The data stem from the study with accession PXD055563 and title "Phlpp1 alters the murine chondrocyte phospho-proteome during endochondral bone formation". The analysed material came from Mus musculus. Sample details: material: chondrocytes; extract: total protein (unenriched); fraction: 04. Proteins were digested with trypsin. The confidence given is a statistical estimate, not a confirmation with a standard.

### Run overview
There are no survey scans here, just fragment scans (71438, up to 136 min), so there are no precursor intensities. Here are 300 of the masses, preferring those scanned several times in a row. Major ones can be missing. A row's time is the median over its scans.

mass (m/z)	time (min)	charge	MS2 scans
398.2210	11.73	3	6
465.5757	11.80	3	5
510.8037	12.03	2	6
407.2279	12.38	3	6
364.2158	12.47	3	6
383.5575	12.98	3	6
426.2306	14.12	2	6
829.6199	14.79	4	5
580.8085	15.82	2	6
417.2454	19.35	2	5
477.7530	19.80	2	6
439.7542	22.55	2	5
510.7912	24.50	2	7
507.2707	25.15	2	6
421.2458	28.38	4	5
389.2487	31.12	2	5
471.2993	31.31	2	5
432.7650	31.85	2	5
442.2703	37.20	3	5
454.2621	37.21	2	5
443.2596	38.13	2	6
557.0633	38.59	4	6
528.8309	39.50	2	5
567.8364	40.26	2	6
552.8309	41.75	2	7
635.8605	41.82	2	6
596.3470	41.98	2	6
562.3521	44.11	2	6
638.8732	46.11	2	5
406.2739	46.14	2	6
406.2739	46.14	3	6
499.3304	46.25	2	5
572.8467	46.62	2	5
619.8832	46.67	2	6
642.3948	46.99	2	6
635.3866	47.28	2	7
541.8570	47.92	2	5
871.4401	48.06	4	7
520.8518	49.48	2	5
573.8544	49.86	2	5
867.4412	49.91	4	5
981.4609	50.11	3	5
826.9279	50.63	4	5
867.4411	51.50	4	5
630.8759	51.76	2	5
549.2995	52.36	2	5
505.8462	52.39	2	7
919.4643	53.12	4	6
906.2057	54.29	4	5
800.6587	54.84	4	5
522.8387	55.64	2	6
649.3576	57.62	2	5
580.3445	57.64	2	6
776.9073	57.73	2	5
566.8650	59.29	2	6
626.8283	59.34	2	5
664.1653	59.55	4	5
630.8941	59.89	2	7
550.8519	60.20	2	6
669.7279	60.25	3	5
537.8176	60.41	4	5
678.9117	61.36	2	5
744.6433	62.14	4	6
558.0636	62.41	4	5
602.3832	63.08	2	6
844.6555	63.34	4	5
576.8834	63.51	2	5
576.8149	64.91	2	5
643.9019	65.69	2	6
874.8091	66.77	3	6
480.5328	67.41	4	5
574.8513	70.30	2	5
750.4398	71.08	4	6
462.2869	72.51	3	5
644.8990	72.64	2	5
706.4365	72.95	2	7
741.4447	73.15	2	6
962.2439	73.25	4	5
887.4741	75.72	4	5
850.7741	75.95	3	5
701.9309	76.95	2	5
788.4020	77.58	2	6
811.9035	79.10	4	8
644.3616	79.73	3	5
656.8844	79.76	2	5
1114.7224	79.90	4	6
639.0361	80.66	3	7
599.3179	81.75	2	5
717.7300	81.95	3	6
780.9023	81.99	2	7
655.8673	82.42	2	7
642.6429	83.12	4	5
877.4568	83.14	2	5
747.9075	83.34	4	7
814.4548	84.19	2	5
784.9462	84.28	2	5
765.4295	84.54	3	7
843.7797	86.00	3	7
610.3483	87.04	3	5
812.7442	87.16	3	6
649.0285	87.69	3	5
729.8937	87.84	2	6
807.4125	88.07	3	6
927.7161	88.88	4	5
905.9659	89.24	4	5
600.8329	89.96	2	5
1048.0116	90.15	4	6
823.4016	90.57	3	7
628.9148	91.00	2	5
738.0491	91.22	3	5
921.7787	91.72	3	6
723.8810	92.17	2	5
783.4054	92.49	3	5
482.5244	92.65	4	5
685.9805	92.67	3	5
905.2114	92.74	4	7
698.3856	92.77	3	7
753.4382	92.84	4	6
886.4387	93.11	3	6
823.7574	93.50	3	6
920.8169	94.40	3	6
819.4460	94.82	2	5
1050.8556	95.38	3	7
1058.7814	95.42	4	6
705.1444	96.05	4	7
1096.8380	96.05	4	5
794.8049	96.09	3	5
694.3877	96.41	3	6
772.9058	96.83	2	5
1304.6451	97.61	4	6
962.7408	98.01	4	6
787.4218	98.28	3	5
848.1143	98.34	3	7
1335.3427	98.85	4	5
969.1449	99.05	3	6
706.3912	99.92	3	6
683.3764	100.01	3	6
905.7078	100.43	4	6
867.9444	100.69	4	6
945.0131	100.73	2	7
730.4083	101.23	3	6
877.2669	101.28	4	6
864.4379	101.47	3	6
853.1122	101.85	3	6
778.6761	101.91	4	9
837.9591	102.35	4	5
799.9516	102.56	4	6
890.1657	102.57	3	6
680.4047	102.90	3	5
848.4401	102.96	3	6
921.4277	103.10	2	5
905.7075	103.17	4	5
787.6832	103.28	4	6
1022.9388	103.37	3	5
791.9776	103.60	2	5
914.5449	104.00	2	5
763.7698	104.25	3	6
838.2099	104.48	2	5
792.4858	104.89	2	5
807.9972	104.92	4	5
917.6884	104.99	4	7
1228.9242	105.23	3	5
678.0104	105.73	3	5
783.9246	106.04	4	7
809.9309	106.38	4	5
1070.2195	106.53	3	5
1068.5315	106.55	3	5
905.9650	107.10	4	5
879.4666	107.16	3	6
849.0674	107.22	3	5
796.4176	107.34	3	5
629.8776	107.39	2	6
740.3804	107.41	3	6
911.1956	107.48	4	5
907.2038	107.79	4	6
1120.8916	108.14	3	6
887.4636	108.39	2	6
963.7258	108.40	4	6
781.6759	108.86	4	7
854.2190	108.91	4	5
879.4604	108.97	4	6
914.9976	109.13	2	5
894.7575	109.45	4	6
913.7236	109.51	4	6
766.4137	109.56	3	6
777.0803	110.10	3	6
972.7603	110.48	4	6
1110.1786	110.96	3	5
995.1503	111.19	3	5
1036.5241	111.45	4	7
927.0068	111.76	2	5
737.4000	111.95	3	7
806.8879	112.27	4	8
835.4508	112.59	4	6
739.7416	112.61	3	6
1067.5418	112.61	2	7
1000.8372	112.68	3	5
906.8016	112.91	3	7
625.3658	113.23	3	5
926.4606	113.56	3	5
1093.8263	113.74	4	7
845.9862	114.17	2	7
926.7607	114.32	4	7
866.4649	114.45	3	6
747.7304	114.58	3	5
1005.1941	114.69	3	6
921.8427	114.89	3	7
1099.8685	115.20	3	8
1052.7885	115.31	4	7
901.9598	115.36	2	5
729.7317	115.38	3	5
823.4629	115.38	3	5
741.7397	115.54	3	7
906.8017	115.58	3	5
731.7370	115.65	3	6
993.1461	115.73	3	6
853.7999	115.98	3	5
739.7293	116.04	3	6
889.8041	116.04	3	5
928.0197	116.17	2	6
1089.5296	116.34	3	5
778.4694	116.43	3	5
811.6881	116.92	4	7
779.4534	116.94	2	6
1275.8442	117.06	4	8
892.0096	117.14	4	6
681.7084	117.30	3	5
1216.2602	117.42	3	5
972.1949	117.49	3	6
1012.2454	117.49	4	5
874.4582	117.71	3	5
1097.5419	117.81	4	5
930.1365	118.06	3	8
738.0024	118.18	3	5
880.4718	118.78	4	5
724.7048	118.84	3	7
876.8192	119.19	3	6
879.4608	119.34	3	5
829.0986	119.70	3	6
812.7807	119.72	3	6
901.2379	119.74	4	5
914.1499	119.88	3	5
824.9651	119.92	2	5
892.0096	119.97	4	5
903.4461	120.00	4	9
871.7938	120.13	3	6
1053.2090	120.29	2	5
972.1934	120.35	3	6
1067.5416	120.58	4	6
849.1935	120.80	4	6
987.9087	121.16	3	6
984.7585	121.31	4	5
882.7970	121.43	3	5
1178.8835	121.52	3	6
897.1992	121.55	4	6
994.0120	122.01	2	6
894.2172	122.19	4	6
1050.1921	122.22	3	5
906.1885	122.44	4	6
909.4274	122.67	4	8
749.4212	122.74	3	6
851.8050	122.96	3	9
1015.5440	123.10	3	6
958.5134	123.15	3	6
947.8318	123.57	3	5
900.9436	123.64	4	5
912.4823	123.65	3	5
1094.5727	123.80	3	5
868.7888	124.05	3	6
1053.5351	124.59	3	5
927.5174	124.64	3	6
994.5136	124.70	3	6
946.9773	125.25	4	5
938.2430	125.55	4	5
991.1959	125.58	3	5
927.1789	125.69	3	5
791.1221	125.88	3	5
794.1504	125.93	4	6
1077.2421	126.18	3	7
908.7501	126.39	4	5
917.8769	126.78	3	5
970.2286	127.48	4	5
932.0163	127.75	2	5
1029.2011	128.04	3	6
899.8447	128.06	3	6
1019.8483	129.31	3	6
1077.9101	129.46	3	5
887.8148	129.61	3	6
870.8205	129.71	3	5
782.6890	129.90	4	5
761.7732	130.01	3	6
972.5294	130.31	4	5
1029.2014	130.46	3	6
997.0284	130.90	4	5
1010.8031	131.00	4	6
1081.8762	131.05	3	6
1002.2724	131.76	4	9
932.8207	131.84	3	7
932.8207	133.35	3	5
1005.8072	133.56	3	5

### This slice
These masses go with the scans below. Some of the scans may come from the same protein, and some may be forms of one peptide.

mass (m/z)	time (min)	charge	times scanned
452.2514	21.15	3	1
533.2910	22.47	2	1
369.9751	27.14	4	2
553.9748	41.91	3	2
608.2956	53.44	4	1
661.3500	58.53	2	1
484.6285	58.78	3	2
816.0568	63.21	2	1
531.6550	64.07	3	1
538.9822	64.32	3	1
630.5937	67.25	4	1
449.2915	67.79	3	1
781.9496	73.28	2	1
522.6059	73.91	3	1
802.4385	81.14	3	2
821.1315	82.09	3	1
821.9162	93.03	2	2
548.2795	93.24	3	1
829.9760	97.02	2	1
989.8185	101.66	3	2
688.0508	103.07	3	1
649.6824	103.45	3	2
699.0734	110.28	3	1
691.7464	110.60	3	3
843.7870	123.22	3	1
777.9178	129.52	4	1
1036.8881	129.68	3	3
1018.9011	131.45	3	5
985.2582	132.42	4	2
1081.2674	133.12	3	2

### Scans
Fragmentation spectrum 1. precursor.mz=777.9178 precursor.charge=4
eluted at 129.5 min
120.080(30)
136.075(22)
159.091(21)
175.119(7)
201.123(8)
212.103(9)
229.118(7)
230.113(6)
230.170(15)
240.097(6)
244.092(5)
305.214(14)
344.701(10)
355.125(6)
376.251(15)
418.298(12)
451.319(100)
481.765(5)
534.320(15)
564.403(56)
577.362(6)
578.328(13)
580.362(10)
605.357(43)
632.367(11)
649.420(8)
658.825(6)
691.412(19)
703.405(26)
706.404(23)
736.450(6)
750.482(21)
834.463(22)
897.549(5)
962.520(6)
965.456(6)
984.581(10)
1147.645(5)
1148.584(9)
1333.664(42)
Interpretation: [+304.2071]-ATGATQQDANASSLLDIYSFWLK[+304.2071]
Est. probability: 0.99
Matched peaks: 120.080 = Imm-F, 136.075 = Imm-Y, 159.091 = Imm-W, 201.123 = int SL, 212.103 = int TQ-H2O, 229.118 = int LD, 230.113 = int TQ, 244.092 = int QD, 305.214 = cleaved tag, 376.251 = b1, 451.319 = y1, 534.320 = b3, 564.403 = y2, 577.362 = a4, 605.357 = b4, 706.404 = b5, 750.482 = y3, 834.463 = b6, 897.549 = y4, 962.520 = b7, 984.581 = y5, 1147.645 = y6, 1148.584 = b9, 1333.664 = b11

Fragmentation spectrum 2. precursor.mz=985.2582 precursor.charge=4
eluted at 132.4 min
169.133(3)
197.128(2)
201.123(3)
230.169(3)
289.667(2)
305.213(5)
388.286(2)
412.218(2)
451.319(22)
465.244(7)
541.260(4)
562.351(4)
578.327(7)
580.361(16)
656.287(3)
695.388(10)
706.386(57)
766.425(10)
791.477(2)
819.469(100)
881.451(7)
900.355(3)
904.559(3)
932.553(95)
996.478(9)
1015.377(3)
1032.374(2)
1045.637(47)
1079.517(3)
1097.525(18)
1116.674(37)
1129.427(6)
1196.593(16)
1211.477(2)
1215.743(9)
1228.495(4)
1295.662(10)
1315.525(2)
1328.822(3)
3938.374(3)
Interpretation: [+304.2071]-C[+57.0215]LQLILAVLSPVTNEDEDDNVVVTDDADEK[+304.2071]
Est. probability: 0.99
Matched peaks: 169.133 = int PV-CO, 197.128 = int PV, 201.123 = int LS, 305.213 = cleaved tag, 412.218 = int PVTN, 451.319 = y1, 465.244 = b1, 541.260 = int PVTNE, 562.351 = y2-H2O, 578.327 = b2, 580.361 = y2, 656.287 = int PVTNED, 695.388 = y3, 706.386 = b3, 766.425 = y4, 791.477 = a4, 819.469 = b4, 881.451 = y5, 904.559 = a5, 932.553 = b5, 996.478 = y6, 1045.637 = b6, 1079.517 = y7-H2O, 1097.525 = y7, 1116.674 = b7, 1196.593 = y8, 1215.743 = b8, 1295.662 = y9, 1328.822 = b9

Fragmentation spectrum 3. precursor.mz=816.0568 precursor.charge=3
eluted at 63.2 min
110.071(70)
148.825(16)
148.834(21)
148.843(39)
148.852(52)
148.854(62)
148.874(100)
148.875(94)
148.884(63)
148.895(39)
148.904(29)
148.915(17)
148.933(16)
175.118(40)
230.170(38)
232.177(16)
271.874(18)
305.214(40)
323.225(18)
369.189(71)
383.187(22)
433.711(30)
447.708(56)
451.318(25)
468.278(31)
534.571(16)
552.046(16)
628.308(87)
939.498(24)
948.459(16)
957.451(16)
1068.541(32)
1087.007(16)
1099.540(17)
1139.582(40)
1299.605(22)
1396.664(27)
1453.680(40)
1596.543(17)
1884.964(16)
Interpretation: [+304.2071]-YC[+57.0215]HEVGPC[+57.0215]AEALH[+15.9949]AQVER
Est. probability: 0.65
Matched peaks: 110.071 = Imm-H, 175.118 = y1, 305.214 = cleaved tag, 369.189 = y6-H2O 2+, 383.187 = b3 2+, 447.708 = b4 2+, 468.278 = b1, 628.308 = b2, 939.498 = y8, 1068.541 = y9, 1139.582 = y10, 1299.605 = y11, 1396.664 = y12, 1453.680 = y13

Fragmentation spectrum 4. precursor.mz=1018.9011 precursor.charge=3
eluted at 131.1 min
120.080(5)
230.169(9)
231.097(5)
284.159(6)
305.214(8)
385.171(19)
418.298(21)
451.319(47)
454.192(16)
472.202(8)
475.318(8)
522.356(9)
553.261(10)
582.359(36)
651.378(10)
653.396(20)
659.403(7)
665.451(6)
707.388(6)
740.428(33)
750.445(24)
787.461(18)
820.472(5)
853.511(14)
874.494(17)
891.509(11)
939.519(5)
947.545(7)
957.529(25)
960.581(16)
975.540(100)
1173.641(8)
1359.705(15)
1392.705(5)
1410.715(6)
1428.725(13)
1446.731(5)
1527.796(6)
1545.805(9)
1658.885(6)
Interpretation: [+304.2071]-LGPSQSTPTGESVISITELISAMK[+304.2071]
Est. probability: 0.99
Matched peaks: 231.097 = int TE, 305.214 = cleaved tag, 385.171 = int PTGE, 418.298 = b1, 451.319 = y1, 472.202 = int PTGES, 475.318 = b2, 582.359 = y2, 653.396 = y3, 659.403 = b4, 740.428 = y4, 787.461 = b5, 853.511 = y5, 874.494 = b6, 947.545 = a7, 957.529 = b7-H2O, 975.540 = b7, 1173.641 = b9, 1359.705 = b11, 1428.725 = b12-H2O, 1446.731 = b12, 1527.796 = b13-H2O, 1545.805 = b13, 1658.885 = b14

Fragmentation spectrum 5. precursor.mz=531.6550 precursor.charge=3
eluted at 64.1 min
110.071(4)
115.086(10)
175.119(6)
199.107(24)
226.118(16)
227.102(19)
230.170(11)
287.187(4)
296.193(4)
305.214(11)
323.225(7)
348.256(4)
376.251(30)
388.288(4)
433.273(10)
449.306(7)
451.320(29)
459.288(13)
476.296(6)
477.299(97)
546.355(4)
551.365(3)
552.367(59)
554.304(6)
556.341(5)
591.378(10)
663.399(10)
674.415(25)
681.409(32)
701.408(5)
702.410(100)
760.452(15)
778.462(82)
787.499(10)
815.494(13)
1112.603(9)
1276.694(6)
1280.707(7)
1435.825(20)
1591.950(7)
Interpretation: [+304.2071]-ATPQIPETK[+304.2071]
Est. probability: 0.99
Matched peaks: 199.107 = int TP, 226.118 = int PQ, 227.102 = int PE, 305.214 = cleaved tag, 348.256 = a1, 376.251 = b1, 449.306 = a2, 451.320 = y1, 459.288 = b2-H2O, 477.299 = b2, 546.355 = a3, 552.367 = y2, 556.341 = b3-H2O, 663.399 = y3-H2O, 674.415 = a4, 681.409 = y3, 702.410 = b4, 760.452 = y4-H2O, 778.462 = y4, 787.499 = a5, 815.494 = b5

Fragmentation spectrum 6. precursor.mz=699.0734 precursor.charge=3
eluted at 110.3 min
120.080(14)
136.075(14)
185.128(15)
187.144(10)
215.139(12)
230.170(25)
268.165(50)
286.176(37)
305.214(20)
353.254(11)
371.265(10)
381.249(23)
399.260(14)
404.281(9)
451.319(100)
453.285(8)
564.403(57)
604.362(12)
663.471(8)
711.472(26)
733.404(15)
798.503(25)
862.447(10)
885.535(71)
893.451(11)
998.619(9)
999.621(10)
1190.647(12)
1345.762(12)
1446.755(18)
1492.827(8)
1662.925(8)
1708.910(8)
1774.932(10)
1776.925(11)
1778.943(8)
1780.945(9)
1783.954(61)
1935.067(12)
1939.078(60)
Interpretation: [+304.2071]-QGIFPVSYVEVVK[+304.2071] plus a sodium ion in place of a proton (+21.982 Da), site not determined
Est. probability: 0.35
Matched peaks: 120.080 = Imm-F, 136.075 = Imm-Y, 305.214 = cleaved tag, 451.319 = y1, 1345.762 = y9, 1446.755 = b10, 1492.827 = y10, 1662.925 = y12

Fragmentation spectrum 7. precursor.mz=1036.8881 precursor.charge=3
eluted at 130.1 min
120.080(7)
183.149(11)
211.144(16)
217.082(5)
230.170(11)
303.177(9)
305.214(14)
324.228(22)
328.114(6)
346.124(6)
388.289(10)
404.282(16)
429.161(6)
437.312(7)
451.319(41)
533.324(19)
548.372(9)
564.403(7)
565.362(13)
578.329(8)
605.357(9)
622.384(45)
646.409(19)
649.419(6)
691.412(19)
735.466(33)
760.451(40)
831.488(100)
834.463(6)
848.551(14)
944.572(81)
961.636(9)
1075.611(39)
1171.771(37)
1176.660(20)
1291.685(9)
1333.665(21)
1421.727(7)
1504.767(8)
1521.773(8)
The same neutral mass as scan 1, in a different charge state. Recurring here: that scan's b4, b6, b11, y1 and y2.
Interpretation: [+304.2071]-ATGATQQDANASSLLDIYSFWLK[+304.2071]
Est. probability: 0.60
Matched peaks: 120.080 = Imm-F, 305.214 = cleaved tag, 451.319 = y1, 564.403 = y2, 605.357 = b4, 834.463 = b6, 1333.665 = b11
Probably co-isolated: [+304.2071]-VELNALMTDETISNVPILILGNK[+304.2071], 3+, precursor 1035.93. Ions: 533.324 = b2, 565.362 = y2, 622.384 = y3, 646.409 = b3, 735.466 = y4, 760.451 = b4, 831.488 = b5, 848.551 = y5, 944.572 = b6, 961.636 = y6, 1075.611 = b7, 1171.771 = y8, 1176.660 = b8, 1291.685 = b9, 1521.773 = b11

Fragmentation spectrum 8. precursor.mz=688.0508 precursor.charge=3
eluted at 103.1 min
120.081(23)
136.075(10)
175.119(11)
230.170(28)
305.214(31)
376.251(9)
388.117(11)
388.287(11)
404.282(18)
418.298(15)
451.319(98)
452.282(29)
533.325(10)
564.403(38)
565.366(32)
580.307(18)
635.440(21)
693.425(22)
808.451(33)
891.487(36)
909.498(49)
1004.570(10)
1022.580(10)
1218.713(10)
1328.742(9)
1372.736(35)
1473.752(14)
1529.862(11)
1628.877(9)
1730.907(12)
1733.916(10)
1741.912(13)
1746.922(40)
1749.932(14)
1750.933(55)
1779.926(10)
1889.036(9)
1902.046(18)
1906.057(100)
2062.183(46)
Interpretation: [+304.2071]-FLQDTIEEM[+15.9949]ALK[+304.2071]
Est. probability: 0.99
Matched peaks: 120.081 = Imm-F, 305.214 = cleaved tag, 451.319 = y1, 452.282 = b1, 564.403 = y2, 565.366 = b2, 635.440 = y3, 693.425 = b3, 808.451 = b4, 891.487 = b5-H2O, 909.498 = b5, 1004.570 = b6-H2O, 1022.580 = b6

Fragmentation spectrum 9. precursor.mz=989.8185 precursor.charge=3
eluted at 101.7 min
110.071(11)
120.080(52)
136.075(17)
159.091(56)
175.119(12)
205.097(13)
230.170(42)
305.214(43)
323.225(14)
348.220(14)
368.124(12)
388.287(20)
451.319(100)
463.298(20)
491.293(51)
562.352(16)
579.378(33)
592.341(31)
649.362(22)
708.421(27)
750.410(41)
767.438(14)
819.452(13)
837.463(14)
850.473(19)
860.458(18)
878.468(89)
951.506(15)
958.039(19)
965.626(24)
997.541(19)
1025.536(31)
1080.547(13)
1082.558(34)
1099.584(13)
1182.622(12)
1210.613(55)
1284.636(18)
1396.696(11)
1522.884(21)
Interpretation: [+304.2071]-WTGTQFGQWDTAGFENEEQK[+304.2071]
Est. probability: 0.99
Matched peaks: 120.080 = Imm-F, 159.091 = Imm-W, 205.097 = int FG, 305.214 = cleaved tag, 451.319 = y1, 463.298 = a1, 491.293 = b1, 562.352 = y2-NH3, 579.378 = y2, 592.341 = b2, 649.362 = b3, 708.421 = y3, 750.410 = b4, 819.452 = y4-H2O, 837.463 = y4, 850.473 = a5, 860.458 = b5-H2O, 878.468 = b5, 951.506 = y5, 997.541 = a6, 1025.536 = b6, 1080.547 = y6, 1082.558 = b7, 1182.622 = a8, 1210.613 = b8, 1284.636 = y8, 1396.696 = b9

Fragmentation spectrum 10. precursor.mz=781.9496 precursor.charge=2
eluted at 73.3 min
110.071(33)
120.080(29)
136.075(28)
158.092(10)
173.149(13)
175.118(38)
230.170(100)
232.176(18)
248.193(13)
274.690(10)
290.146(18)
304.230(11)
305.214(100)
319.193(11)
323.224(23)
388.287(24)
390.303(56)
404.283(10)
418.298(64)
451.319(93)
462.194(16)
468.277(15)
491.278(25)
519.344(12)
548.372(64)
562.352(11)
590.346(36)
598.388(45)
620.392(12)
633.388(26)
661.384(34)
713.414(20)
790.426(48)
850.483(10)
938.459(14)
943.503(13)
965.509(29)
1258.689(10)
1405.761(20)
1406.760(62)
Interpretation: [+304.2071]-ITTTEDFK[+304.2071]
Est. probability: 0.99
Matched peaks: 120.080 = Imm-F, 305.214 = cleaved tag, 390.303 = a1, 418.298 = b1, 451.319 = y1, 519.344 = b2, 598.388 = y2, 620.392 = b3, 713.414 = y3, 850.483 = b5, 943.503 = y5, 965.509 = b6

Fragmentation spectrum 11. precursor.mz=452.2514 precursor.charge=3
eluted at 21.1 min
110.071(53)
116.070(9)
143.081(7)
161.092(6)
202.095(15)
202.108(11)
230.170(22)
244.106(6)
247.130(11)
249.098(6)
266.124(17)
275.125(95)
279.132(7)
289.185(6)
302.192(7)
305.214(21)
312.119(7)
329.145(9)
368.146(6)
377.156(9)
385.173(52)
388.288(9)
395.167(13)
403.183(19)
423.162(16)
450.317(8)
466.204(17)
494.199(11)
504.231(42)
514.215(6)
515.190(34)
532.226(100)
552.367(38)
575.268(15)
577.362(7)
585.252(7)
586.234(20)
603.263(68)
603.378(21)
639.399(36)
Interpretation: HHQEALSTK[+304.2071]
Est. probability: 0.99
Matched peaks: 110.071 = Imm-H, 202.095 = b3 2+, 247.130 = a2, 266.124 = int HQ, 275.125 = b2, 305.214 = cleaved tag, 329.145 = int QEA, 377.156 = int HQE-H2O, 385.173 = b3-H2O, 395.167 = int HQE, 403.183 = b3, 466.204 = int HQEA, 504.231 = a4, 514.215 = b4-H2O, 532.226 = b4, 552.367 = y2, 575.268 = a5, 585.252 = b5-H2O, 586.234 = b5-NH3, 603.263 = b5, 639.399 = y3

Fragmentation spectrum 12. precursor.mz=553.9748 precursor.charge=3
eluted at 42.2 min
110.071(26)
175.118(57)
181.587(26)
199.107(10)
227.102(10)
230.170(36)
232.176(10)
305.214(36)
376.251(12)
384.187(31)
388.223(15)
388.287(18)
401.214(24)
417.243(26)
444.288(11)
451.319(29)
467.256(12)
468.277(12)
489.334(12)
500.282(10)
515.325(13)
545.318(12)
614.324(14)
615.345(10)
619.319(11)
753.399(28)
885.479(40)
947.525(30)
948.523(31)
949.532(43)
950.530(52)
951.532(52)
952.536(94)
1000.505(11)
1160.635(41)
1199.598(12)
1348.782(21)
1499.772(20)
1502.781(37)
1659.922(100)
Interpretation: [+304.2071]-RAQDASLNVPER
Est. probability: 0.99
Matched peaks: 175.118 = y1, 305.214 = cleaved tag, 384.187 = y3-NH3, 388.223 = b4 2+, 401.214 = y3, 467.256 = b6 2+, 500.282 = y4, 515.325 = b2-NH3, 614.324 = y5, 885.479 = y8, 1000.505 = y9, 1160.635 = b8, 1199.598 = y11

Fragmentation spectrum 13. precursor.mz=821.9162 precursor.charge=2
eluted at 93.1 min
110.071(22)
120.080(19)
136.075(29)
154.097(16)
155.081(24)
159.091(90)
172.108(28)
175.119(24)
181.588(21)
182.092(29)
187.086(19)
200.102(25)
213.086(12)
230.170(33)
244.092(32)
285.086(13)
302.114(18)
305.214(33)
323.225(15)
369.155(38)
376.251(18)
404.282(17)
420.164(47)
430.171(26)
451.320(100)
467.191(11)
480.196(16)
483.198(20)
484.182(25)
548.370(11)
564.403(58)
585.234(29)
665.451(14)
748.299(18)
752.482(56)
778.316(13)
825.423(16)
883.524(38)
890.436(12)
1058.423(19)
Interpretation: QAWDQMMSTLK[+304.2071]
Est. probability: 0.99
Matched peaks: 159.091 = Imm-W, 172.108 = a2, 182.092 = b2-H2O, 200.102 = b2, 244.092 = int DQ, 302.114 = int WD, 305.214 = cleaved tag, 369.155 = b3-NH3, 430.171 = int WDQ, 451.320 = y1, 483.198 = b4-H2O, 484.182 = b4-NH3, 564.403 = y2, 665.451 = y3, 752.482 = y4, 883.524 = y5

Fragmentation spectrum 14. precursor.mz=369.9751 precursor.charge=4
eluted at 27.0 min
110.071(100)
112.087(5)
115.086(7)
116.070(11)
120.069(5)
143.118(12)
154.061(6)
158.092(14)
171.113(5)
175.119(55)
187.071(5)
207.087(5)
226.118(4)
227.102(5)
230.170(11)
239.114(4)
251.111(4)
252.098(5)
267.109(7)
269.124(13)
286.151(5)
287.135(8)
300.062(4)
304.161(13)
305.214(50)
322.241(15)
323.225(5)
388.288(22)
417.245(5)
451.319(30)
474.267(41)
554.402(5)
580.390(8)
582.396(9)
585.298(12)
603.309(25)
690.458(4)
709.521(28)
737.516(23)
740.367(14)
Interpretation: [+304.2071]-K[+304.2071]HEGLER
Est. probability: 0.99
Matched peaks: 110.071 = Imm-H, 112.087 = Imm-R-NH3, 143.118 = int GL-CO, 158.092 = y1-NH3, 171.113 = int GL, 175.119 = y1, 187.071 = int EG, 239.114 = int HE-CO, 267.109 = int HE, 286.151 = y2-H2O, 287.135 = y2-NH3, 304.161 = y2, 305.214 = cleaved tag, 417.245 = y3, 474.267 = y4, 585.298 = y5-H2O, 603.309 = y5, 709.521 = a1, 737.516 = b1, 740.367 = y6

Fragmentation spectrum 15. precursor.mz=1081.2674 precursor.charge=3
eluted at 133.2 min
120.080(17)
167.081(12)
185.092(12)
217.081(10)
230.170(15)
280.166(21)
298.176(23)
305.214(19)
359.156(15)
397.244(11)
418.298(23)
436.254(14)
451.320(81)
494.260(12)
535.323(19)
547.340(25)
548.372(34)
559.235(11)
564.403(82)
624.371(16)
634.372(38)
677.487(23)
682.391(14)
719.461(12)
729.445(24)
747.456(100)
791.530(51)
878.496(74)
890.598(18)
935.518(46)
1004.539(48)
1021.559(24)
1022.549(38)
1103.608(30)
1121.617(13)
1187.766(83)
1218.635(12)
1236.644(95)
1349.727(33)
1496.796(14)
Interpretation: [+304.2071]-LESLMGSVDLFSEDNIPSLVNILK[+304.2071]
Est. probability: 0.99
Matched peaks: 120.080 = Imm-F, 167.081 = int PS-H2O, 185.092 = int PS, 217.081 = int ES, 280.166 = int IPS-H2O, 298.176 = int IPS, 305.214 = cleaved tag, 359.156 = int GSVD, 397.244 = int PSLV, 418.298 = b1, 451.320 = y1, 547.340 = b2, 564.403 = y2, 624.371 = int PSLVNI, 634.372 = b3, 677.487 = y3, 719.461 = a4, 729.445 = b4-H2O, 747.456 = b4, 791.530 = y4, 878.496 = b5, 890.598 = y5, 935.518 = b6, 1004.539 = b7-H2O, 1022.549 = b7, 1103.608 = b8-H2O, 1121.617 = b8, 1187.766 = y8, 1218.635 = b9-H2O, 1236.644 = b9, 1349.727 = b10, 1496.796 = b11

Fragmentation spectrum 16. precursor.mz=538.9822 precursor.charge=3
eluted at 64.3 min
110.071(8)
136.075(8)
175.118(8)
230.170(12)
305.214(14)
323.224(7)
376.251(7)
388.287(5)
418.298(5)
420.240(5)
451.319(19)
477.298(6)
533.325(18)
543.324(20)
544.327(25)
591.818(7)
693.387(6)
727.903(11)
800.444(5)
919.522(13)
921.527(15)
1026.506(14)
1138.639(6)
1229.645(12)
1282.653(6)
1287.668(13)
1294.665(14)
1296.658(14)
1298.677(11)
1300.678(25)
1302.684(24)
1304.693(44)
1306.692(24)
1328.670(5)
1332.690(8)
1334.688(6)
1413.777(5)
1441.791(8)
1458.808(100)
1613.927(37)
Interpretation: [+304.2071]-ATPQIPETK[+304.2071], carrying a sodium ion in place of a proton (+21.982 Da) at an undetermined site
Est. probability: 0.40
Matched peaks: 305.214 = cleaved tag, 376.251 = b1, 451.319 = y1, 477.298 = b2, 800.444 = y4, 1138.639 = y7

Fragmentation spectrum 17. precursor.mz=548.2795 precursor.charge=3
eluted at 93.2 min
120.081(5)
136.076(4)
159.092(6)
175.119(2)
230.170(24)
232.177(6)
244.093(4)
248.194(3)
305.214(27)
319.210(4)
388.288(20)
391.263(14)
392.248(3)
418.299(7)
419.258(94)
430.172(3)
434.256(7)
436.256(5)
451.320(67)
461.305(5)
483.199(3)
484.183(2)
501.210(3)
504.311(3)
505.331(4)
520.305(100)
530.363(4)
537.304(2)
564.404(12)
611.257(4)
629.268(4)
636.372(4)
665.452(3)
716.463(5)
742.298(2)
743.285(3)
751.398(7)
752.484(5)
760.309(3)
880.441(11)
The same neutral mass as scan 13, in a different charge state and at about the same time. Recurring here: scan 13's y1, y2, y3 and y4.
Interpretation: QAWDQMMSTLK[+304.2071]
Est. probability: 0.99
Matched peaks: 159.092 = Imm-W, 305.214 = cleaved tag, 430.172 = int WDQ, 451.320 = y1, 483.199 = b4-H2O, 484.183 = b4-NH3, 501.210 = b4, 564.404 = y2, 611.257 = b5-H2O, 629.268 = b5, 665.452 = y3, 742.298 = b6-H2O, 743.285 = b6-NH3, 752.484 = y4, 760.309 = b6

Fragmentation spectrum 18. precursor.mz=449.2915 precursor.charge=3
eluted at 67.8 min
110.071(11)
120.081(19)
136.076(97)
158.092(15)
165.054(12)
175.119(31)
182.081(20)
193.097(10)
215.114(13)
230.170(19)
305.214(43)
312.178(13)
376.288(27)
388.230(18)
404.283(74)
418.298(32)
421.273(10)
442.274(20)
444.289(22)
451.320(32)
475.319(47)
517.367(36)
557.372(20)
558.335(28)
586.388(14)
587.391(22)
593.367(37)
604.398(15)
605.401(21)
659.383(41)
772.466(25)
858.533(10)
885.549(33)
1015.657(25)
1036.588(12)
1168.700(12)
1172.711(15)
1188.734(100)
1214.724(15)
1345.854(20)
Interpretation: [+304.2071]-RLITGLGVGR
Est. probability: 0.99
Matched peaks: 158.092 = y1-NH3, 175.119 = y1, 215.114 = y2-NH3, 305.214 = cleaved tag, 388.230 = y4, 557.372 = b2-NH3, 558.335 = y6, 659.383 = y7, 772.466 = y8, 885.549 = y9, 1015.657 = b7, 1345.854 = prec

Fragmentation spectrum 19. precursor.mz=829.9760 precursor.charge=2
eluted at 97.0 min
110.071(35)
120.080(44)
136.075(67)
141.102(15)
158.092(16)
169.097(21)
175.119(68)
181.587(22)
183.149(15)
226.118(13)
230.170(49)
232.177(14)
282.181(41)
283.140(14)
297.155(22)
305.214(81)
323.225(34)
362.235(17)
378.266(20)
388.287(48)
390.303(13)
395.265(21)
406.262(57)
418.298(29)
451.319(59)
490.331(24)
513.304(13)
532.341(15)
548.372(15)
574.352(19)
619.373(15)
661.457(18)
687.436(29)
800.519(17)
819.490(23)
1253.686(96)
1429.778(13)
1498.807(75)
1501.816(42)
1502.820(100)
Interpretation: [+304.2071]-TPAILYTYSGLR
Est. probability: 0.90
Matched peaks: 136.075 = Imm-Y, 158.092 = y1-NH3, 175.119 = y1, 282.181 = int PAI, 305.214 = cleaved tag, 378.266 = a1, 395.265 = int PAIL, 406.262 = b1, 574.352 = b3, 687.436 = b4, 800.519 = b5, 1253.686 = y11

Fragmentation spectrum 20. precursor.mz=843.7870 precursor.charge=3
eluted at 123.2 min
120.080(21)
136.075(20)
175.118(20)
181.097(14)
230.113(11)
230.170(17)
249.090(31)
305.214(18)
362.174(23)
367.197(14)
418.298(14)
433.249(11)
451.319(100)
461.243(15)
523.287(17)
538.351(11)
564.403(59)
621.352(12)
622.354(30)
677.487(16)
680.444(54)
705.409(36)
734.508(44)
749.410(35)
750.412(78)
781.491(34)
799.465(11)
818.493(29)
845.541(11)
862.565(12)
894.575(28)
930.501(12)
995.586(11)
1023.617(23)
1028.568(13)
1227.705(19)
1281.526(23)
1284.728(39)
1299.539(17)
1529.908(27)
Interpretation: M[+15.9949]TLVASEDYGDTLAAIQGLLK[+304.2071]
Est. probability: 0.90
Matched peaks: 136.075 = Imm-Y, 249.090 = b2, 305.214 = cleaved tag, 362.174 = b3, 433.249 = a4, 451.319 = y1, 461.243 = b4, 564.403 = y2, 677.487 = y3, 734.508 = y4, 845.541 = y5-NH3, 862.565 = y5, 1281.526 = b12-H2O, 1299.539 = b12

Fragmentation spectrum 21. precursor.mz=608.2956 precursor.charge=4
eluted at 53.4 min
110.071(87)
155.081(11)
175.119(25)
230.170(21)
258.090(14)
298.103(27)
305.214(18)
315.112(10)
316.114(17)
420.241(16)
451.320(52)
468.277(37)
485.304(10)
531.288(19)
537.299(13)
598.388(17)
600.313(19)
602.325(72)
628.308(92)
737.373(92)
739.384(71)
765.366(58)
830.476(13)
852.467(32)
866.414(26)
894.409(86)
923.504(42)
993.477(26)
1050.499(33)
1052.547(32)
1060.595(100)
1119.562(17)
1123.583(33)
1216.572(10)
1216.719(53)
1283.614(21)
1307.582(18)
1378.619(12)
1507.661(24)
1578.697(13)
Interpretation: [+304.2071]-YC[+57.0215]HEVGPC[+57.0215]AEALHAQVER
Est. probability: 0.99
Matched peaks: 110.071 = Imm-H, 155.081 = int GP, 175.119 = y1, 258.090 = int PC[+57.0215], 305.214 = cleaved tag, 315.112 = int GPC[+57.0215], 468.277 = b1, 531.288 = y4, 600.313 = a2, 602.325 = y5, 628.308 = b2, 737.373 = a3, 739.384 = y6, 765.366 = b3, 852.467 = y7, 866.414 = a4, 894.409 = b4, 923.504 = y8, 993.477 = b5, 1050.499 = b6, 1052.547 = y9, 1123.583 = y10, 1283.614 = y11, 1307.582 = b8, 1378.619 = b9, 1507.661 = b10, 1578.697 = b11

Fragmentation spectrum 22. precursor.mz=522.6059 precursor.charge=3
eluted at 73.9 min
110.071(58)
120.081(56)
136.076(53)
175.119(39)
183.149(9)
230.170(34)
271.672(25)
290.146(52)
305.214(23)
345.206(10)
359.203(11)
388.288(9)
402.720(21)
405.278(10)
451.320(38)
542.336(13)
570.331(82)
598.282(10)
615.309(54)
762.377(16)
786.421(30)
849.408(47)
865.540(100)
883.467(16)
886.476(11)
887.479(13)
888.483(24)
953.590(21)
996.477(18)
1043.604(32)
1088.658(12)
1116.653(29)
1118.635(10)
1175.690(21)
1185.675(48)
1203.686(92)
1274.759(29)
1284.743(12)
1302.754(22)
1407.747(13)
Interpretation: [+304.2071]-QHFSFPLDDR
Est. probability: 0.99
Matched peaks: 110.071 = Imm-H, 120.081 = Imm-F, 175.119 = y1, 290.146 = y2, 305.214 = cleaved tag, 359.203 = b3 2+, 402.720 = b4 2+, 405.278 = a1, 542.336 = a2, 570.331 = b2, 598.282 = y5-NH3, 615.309 = y5, 762.377 = y6, 786.421 = b4-H2O, 849.408 = y7, 996.477 = y8

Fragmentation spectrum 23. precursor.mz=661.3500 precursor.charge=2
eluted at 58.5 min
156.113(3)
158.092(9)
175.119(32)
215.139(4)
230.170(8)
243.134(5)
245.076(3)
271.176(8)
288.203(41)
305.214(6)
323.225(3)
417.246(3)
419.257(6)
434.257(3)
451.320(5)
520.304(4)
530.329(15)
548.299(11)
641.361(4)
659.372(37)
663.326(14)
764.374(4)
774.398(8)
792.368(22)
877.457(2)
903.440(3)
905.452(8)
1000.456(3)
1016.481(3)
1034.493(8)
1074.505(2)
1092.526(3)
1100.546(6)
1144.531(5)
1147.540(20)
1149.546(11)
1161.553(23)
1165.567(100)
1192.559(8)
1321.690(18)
Interpretation: [+304.2071]-NEDELELR
Est. probability: 0.99
Matched peaks: 158.092 = y1-NH3, 175.119 = y1, 215.139 = int EL-CO, 243.134 = int EL, 245.076 = int ED, 271.176 = y2-NH3, 288.203 = y2, 305.214 = cleaved tag, 417.246 = y3, 419.257 = b1, 520.304 = a2, 530.329 = y4, 548.299 = b2, 641.361 = y5-H2O, 659.372 = y5, 663.326 = b3, 764.374 = a4, 774.398 = y6, 792.368 = b4, 877.457 = a5, 903.440 = y7, 905.452 = b5, 1016.481 = b6-H2O, 1034.493 = b6, 1321.690 = prec

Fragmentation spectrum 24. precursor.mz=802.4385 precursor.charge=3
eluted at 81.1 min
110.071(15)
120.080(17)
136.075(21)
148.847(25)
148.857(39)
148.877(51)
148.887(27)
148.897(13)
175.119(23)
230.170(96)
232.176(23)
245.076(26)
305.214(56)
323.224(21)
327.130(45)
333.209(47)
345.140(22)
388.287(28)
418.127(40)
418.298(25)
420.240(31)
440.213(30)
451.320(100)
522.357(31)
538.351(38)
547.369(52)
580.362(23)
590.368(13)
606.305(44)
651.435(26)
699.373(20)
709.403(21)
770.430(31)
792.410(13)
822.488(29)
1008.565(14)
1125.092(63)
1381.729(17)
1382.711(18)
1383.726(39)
Interpretation: [+304.2071]-DADETK[+304.2071]EWIEEK[+304.2071]
Est. probability: 0.99
Matched peaks: 305.214 = cleaved tag, 420.240 = b1, 451.320 = y1, 580.362 = y2, 606.305 = b3, 699.373 = b7 2+, 709.403 = y3, 792.410 = b8 2+, 822.488 = y4, 1008.565 = y5

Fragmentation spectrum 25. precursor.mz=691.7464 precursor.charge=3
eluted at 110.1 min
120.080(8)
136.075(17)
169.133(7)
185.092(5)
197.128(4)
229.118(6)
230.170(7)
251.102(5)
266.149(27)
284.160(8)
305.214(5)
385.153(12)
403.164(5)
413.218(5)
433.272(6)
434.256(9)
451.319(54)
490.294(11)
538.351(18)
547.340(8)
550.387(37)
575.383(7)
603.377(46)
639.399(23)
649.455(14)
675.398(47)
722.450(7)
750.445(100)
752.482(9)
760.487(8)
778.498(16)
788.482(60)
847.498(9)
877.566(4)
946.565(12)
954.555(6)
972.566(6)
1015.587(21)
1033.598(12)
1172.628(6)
Interpretation: [+304.2071]-QGIFPVSYVEVVK[+304.2071]
Est. probability: 0.99
Matched peaks: 120.080 = Imm-F, 136.075 = Imm-Y, 169.133 = int PV-CO, 197.128 = int PV, 229.118 = int VE, 251.102 = int SY, 266.149 = int PVS-H2O, 284.160 = int PVS, 305.214 = cleaved tag, 433.272 = b1, 451.319 = y1, 490.294 = b2, 550.387 = y2, 575.383 = a3, 603.377 = b3, 649.455 = y3, 722.450 = a4, 750.445 = b4, 760.487 = y4-H2O, 778.498 = y4, 847.498 = b5, 877.566 = y5, 946.565 = b6, 1015.587 = b7-H2O, 1033.598 = b7
Probably co-isolated: [+304.2071]-ELQLPSMSMLTSK[+304.2071], 3+, precursor 691.72. Ions: 538.351 = y2, 547.340 = b2, 639.399 = y3, 675.398 = b3, 752.482 = y4, 788.482 = b4, 972.566 = b6

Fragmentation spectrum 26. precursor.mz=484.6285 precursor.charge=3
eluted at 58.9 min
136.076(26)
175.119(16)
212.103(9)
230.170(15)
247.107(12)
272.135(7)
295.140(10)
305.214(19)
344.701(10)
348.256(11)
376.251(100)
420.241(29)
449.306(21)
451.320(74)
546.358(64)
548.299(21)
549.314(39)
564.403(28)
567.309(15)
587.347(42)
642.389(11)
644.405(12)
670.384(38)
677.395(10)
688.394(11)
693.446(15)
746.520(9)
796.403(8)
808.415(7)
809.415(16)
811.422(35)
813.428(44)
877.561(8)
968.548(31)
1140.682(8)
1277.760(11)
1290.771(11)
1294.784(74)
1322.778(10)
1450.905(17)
Interpretation: [+304.2071]-APNTAELK[+304.2071]
Est. probability: 0.99
Matched peaks: 305.214 = cleaved tag, 348.256 = a1, 376.251 = b1, 451.320 = y1, 564.403 = y2, 587.347 = b3, 670.384 = b4-H2O, 688.394 = b4, 693.446 = y3

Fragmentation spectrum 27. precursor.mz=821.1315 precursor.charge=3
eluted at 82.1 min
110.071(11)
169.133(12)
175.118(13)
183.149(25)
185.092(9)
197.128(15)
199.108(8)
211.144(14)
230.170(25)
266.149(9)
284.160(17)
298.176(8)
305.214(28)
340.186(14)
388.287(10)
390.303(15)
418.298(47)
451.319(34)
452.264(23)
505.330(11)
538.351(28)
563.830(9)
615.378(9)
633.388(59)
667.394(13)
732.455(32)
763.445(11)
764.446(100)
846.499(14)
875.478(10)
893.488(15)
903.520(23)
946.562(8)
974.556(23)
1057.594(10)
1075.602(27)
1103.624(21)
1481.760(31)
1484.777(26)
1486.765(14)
Interpretation: [+304.2071]-LSQVNGATPVSPIEPESK[+304.2071]
Est. probability: 0.99
Matched peaks: 169.133 = int PV-CO, 183.149 = int PI-CO, 185.092 = int SP, 197.128 = int PV, 199.108 = int TP, 211.144 = int PI, 266.149 = int PVS-H2O, 284.160 = int PVS, 298.176 = int TPV, 305.214 = cleaved tag, 340.186 = int PIE, 390.303 = a1, 418.298 = b1, 451.319 = y1, 505.330 = b2, 538.351 = y2, 615.378 = b3-H2O, 633.388 = b3, 667.394 = y3, 732.455 = b4, 764.446 = y4, 846.499 = b5, 875.478 = y5-H2O, 893.488 = y5, 903.520 = b6, 946.562 = a7, 974.556 = b7, 1057.594 = b8-H2O, 1075.602 = b8, 1103.624 = y7

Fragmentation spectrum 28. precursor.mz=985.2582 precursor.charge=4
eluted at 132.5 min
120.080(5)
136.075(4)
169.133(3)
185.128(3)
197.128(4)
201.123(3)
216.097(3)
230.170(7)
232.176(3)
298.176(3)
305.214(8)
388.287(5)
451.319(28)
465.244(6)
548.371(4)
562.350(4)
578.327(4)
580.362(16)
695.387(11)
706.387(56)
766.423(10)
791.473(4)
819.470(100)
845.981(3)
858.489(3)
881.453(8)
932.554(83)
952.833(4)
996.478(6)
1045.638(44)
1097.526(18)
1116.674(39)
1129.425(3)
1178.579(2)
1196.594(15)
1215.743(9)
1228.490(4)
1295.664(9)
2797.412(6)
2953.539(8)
The same precursor as scan 2 and at about the same time. The peaks in common include scan 2's y2, y3, y4, y5, y6, y7, y8 and y9.
Interpretation: [+304.2071]-C[+57.0215]LQLILAVLSPVTNEDEDDNVVVTDDADEK[+304.2071]
Est. probability: 0.99
Matched peaks: 169.133 = int PV-CO, 185.128 = int LA, 197.128 = int PV, 201.123 = int LS, 216.097 = int TN, 298.176 = int LSP, 305.214 = cleaved tag, 451.319 = y1, 465.244 = b1, 562.350 = y2-H2O, 578.327 = b2, 580.362 = y2, 695.387 = y3, 706.387 = b3, 766.423 = y4, 791.473 = a4, 819.470 = b4, 881.453 = y5, 932.554 = b5, 996.478 = y6, 1045.638 = b6, 1097.526 = y7, 1116.674 = b7, 1178.579 = y8-H2O, 1196.594 = y8, 1215.743 = b8, 1295.664 = y9

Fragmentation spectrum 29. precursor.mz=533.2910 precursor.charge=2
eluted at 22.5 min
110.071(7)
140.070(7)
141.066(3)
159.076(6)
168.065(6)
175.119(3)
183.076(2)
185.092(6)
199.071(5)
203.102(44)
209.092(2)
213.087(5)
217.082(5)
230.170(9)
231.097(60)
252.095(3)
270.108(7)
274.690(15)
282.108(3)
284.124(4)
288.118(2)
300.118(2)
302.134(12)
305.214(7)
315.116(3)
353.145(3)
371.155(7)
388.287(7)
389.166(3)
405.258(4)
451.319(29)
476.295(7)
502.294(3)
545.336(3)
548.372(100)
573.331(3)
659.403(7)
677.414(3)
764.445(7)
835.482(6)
Interpretation: TEASEPK[+304.2071]
Est. probability: 0.99
Matched peaks: 141.066 = int AS-H2O, 159.076 = int AS, 199.071 = int SE-H2O, 203.102 = a2, 213.087 = b2-H2O, 217.082 = int SE, 231.097 = b2, 270.108 = int EAS-H2O, 284.124 = b3-H2O, 288.118 = int EAS, 302.134 = b3, 305.214 = cleaved tag, 371.155 = b4-H2O, 389.166 = b4, 451.319 = y1, 548.372 = y2, 659.403 = y3-H2O, 677.414 = y3, 764.445 = y4, 835.482 = y5

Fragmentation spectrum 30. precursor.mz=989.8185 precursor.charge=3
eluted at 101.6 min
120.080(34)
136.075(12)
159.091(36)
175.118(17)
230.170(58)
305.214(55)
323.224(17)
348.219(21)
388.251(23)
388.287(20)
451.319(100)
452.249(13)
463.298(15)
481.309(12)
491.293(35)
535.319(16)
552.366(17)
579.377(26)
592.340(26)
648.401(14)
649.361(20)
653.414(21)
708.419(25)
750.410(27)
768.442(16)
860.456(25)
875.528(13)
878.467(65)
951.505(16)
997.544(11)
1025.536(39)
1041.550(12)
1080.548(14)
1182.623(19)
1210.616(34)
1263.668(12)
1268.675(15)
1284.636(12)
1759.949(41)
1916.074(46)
The same precursor as scan 9 and at about the same time. Recurring here: scan 9's b6, b8, y1, y2, y3, y5, y6 and y8.
Interpretation: [+304.2071]-WTGTQFGQWDTAGFENEEQK[+304.2071]
Est. probability: 0.99
Matched peaks: 120.080 = Imm-F, 159.091 = Imm-W, 305.214 = cleaved tag, 451.319 = y1, 463.298 = a1, 491.293 = b1, 579.377 = y2, 592.340 = b2, 649.361 = b3, 708.419 = y3, 750.410 = b4, 860.456 = b5-H2O, 878.467 = b5, 951.505 = y5, 997.544 = a6, 1025.536 = b6, 1080.548 = y6, 1182.623 = a8, 1210.616 = b8, 1284.636 = y8

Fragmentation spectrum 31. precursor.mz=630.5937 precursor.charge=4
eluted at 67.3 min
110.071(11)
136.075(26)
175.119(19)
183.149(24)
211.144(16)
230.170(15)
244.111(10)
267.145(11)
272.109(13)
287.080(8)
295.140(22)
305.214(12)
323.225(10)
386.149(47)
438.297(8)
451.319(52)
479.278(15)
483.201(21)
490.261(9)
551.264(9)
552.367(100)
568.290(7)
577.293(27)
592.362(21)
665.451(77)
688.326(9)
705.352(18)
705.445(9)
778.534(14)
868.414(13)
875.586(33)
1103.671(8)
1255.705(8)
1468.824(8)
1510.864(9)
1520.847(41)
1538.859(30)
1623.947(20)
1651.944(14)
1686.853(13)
Interpretation: [+304.2071]-SSILQHERPVSIYQSSIDR
Est. probability: 0.99
Matched peaks: 110.071 = Imm-H, 136.075 = Imm-Y, 175.119 = y1, 305.214 = cleaved tag, 479.278 = b2, 490.261 = y4, 551.264 = int QHER, 577.293 = y5, 592.362 = b3, 688.326 = y6-NH3, 705.352 = y6, 705.445 = b4, 868.414 = y7, 1255.705 = b8, 1510.864 = a11, 1520.847 = b11-H2O, 1538.859 = b11, 1623.947 = a12, 1651.944 = b12, 1686.853 = y14

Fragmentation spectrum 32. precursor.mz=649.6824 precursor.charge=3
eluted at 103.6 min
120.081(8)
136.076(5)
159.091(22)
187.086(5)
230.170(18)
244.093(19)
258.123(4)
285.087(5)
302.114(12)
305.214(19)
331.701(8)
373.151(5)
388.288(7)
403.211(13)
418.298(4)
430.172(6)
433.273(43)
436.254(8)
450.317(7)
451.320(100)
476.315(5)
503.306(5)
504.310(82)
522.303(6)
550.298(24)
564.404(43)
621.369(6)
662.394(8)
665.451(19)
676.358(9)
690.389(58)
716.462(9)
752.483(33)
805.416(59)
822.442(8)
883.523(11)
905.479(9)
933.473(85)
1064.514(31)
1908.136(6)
Relative to scan 13, this peptide measures about 304.21 Da heavier. Recurring here: scan 13's y1, y2, y3, y4 and y5. Shifted by that mass: scan 13's b2 to 504.310.
Interpretation: [+304.2071]-QAWDQMMSTLK[+304.2071]
Est. probability: 0.99
Matched peaks: 159.091 = Imm-W, 244.093 = int DQ, 258.123 = int AW, 302.114 = int WD, 305.214 = cleaved tag, 373.151 = int AWD, 430.172 = int WDQ, 433.273 = b1, 451.320 = y1, 476.315 = a2, 504.310 = b2, 564.404 = y2, 662.394 = a3, 665.451 = y3, 690.389 = b3, 752.483 = y4, 805.416 = b4, 883.523 = y5, 905.479 = a5, 933.473 = b5, 1064.514 = b6

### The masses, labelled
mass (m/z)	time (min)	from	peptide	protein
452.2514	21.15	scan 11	HHQEALSTK[+304.2071]	Mybbp1a
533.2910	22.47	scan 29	TEASEPK[+304.2071]	Knop1
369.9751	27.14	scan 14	[+304.2071]-K[+304.2071]HEGLER	Sptan1
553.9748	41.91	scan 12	[+304.2071]-RAQDASLNVPER	Mybbp1a
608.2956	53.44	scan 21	[+304.2071]-YC[+57.0215]HEVGPC[+57.0215]AEALHAQVER	Mybbp1a
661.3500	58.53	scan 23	[+304.2071]-NEDELELR	Sorbs2 (or a close relative)
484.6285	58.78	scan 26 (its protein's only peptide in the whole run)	[+304.2071]-APNTAELK[+304.2071]	Rela (rests on one peptide)
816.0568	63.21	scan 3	[+304.2071]-YC[+57.0215]HEVGPC[+57.0215]AEALH[+15.9949]AQVER (uncertain)	Mybbp1a, if the peptide is right
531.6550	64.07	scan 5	[+304.2071]-ATPQIPETK[+304.2071]	Mybbp1a
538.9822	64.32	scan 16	[+304.2071]-ATPQIPETK[+304.2071] with a sodium ion in place of a proton (+21.982 Da) (unlocalised) (only a guess)	Mybbp1a, if the peptide is right
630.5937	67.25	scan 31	[+304.2071]-SSILQHERPVSIYQSSIDR	Sorbs2
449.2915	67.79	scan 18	[+304.2071]-RLITGLGVGR	Mybbp1a
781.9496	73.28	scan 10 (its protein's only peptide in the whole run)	[+304.2071]-ITTTEDFK[+304.2071]	Setd2 (rests on one peptide)
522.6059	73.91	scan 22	[+304.2071]-QHFSFPLDDR	Mybbp1a
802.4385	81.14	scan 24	[+304.2071]-DADETK[+304.2071]EWIEEK[+304.2071]	Sptan1
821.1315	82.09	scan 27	[+304.2071]-LSQVNGATPVSPIEPESK[+304.2071]	Mybbp1a
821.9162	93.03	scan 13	QAWDQMMSTLK[+304.2071]	Mybbp1a
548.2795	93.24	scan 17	QAWDQMMSTLK[+304.2071]	Mybbp1a
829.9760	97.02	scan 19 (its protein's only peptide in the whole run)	[+304.2071]-TPAILYTYSGLR	Cpsf7 (rests on one peptide)
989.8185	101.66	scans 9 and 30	[+304.2071]-WTGTQFGQWDTAGFENEEQK[+304.2071]	Knop1
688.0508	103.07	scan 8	[+304.2071]-FLQDTIEEM[+15.9949]ALK[+304.2071]	Letm1
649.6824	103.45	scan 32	[+304.2071]-QAWDQMMSTLK[+304.2071]	Mybbp1a
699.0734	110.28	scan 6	[+304.2071]-QGIFPVSYVEVVK[+304.2071] + a sodium ion in place of a proton (+21.982 Da) (site open) (only a guess)	Sorbs2, if the peptide is right
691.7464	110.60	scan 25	[+304.2071]-QGIFPVSYVEVVK[+304.2071]	Sorbs2
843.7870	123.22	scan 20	M[+15.9949]TLVASEDYGDTLAAIQGLLK[+304.2071]	Sptan1
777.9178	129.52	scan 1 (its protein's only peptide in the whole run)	[+304.2071]-ATGATQQDANASSLLDIYSFWLK[+304.2071]	EG331392 protein (B2RQA0) (rests on one peptide)
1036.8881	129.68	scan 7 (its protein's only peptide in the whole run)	[+304.2071]-ATGATQQDANASSLLDIYSFWLK[+304.2071] (uncertain)	EG331392 protein (B2RQA0), if the peptide is right (rests on one peptide)
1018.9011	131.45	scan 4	[+304.2071]-LGPSQSTPTGESVISITELISAMK[+304.2071]	Letm1
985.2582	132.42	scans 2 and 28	[+304.2071]-C[+57.0215]LQLILAVLSPVTNEDEDDNVVVTDDADEK[+304.2071]	Mybbp1a
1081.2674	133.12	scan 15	[+304.2071]-LESLMGSVDLFSEDNIPSLVNILK[+304.2071]	Mybbp1a

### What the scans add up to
- Scans 2, 5, 11, 12, 13, 15, 17, 18, 21, 22, 27, 28 and 32: 10 peptides of Myb-binding protein 1A (Mybbp1a, Q7TPV4). These scans cover residues 74-83, 227-250, 430-441, 488-506, 569-579, 683-712, 889-906, 1270-1287 and 1289-1297 of its 1344 residues. Scans 3 and 16 may belong here too.
- Scans 4 and 8: 2 peptides of Mitochondrial proton/calcium exchanger protein (Letm1, Q9Z2I0). These scans cover residues 262-273 and 634-657 of its 738 residues.
- Scans 9, 29 and 30: 2 peptides of Lysine-rich nucleolar protein 1 (Knop1, Q9Z2Q2). These scans cover residues 350-356 and 374-393 of its 478 residues.
- Scans 14, 20 and 24: 3 peptides of Spectrin alpha chain, non-erythrocytic 1 (Sptan1, P16546). These scans cover residues 296-302, 1241-1252 and 1890-1910 of its 2472 residues.
- Scans 23, 25 and 31: 3 peptides of Sorbin and SH3 domain-containing protein 2 (Sorbs2, Q3UTJ2). These scans cover residues 300-318, 1066-1078 and 1136-1143 of its 1180 residues. 1 of the peptides could also come from a close relative. Scan 6 may belong here too.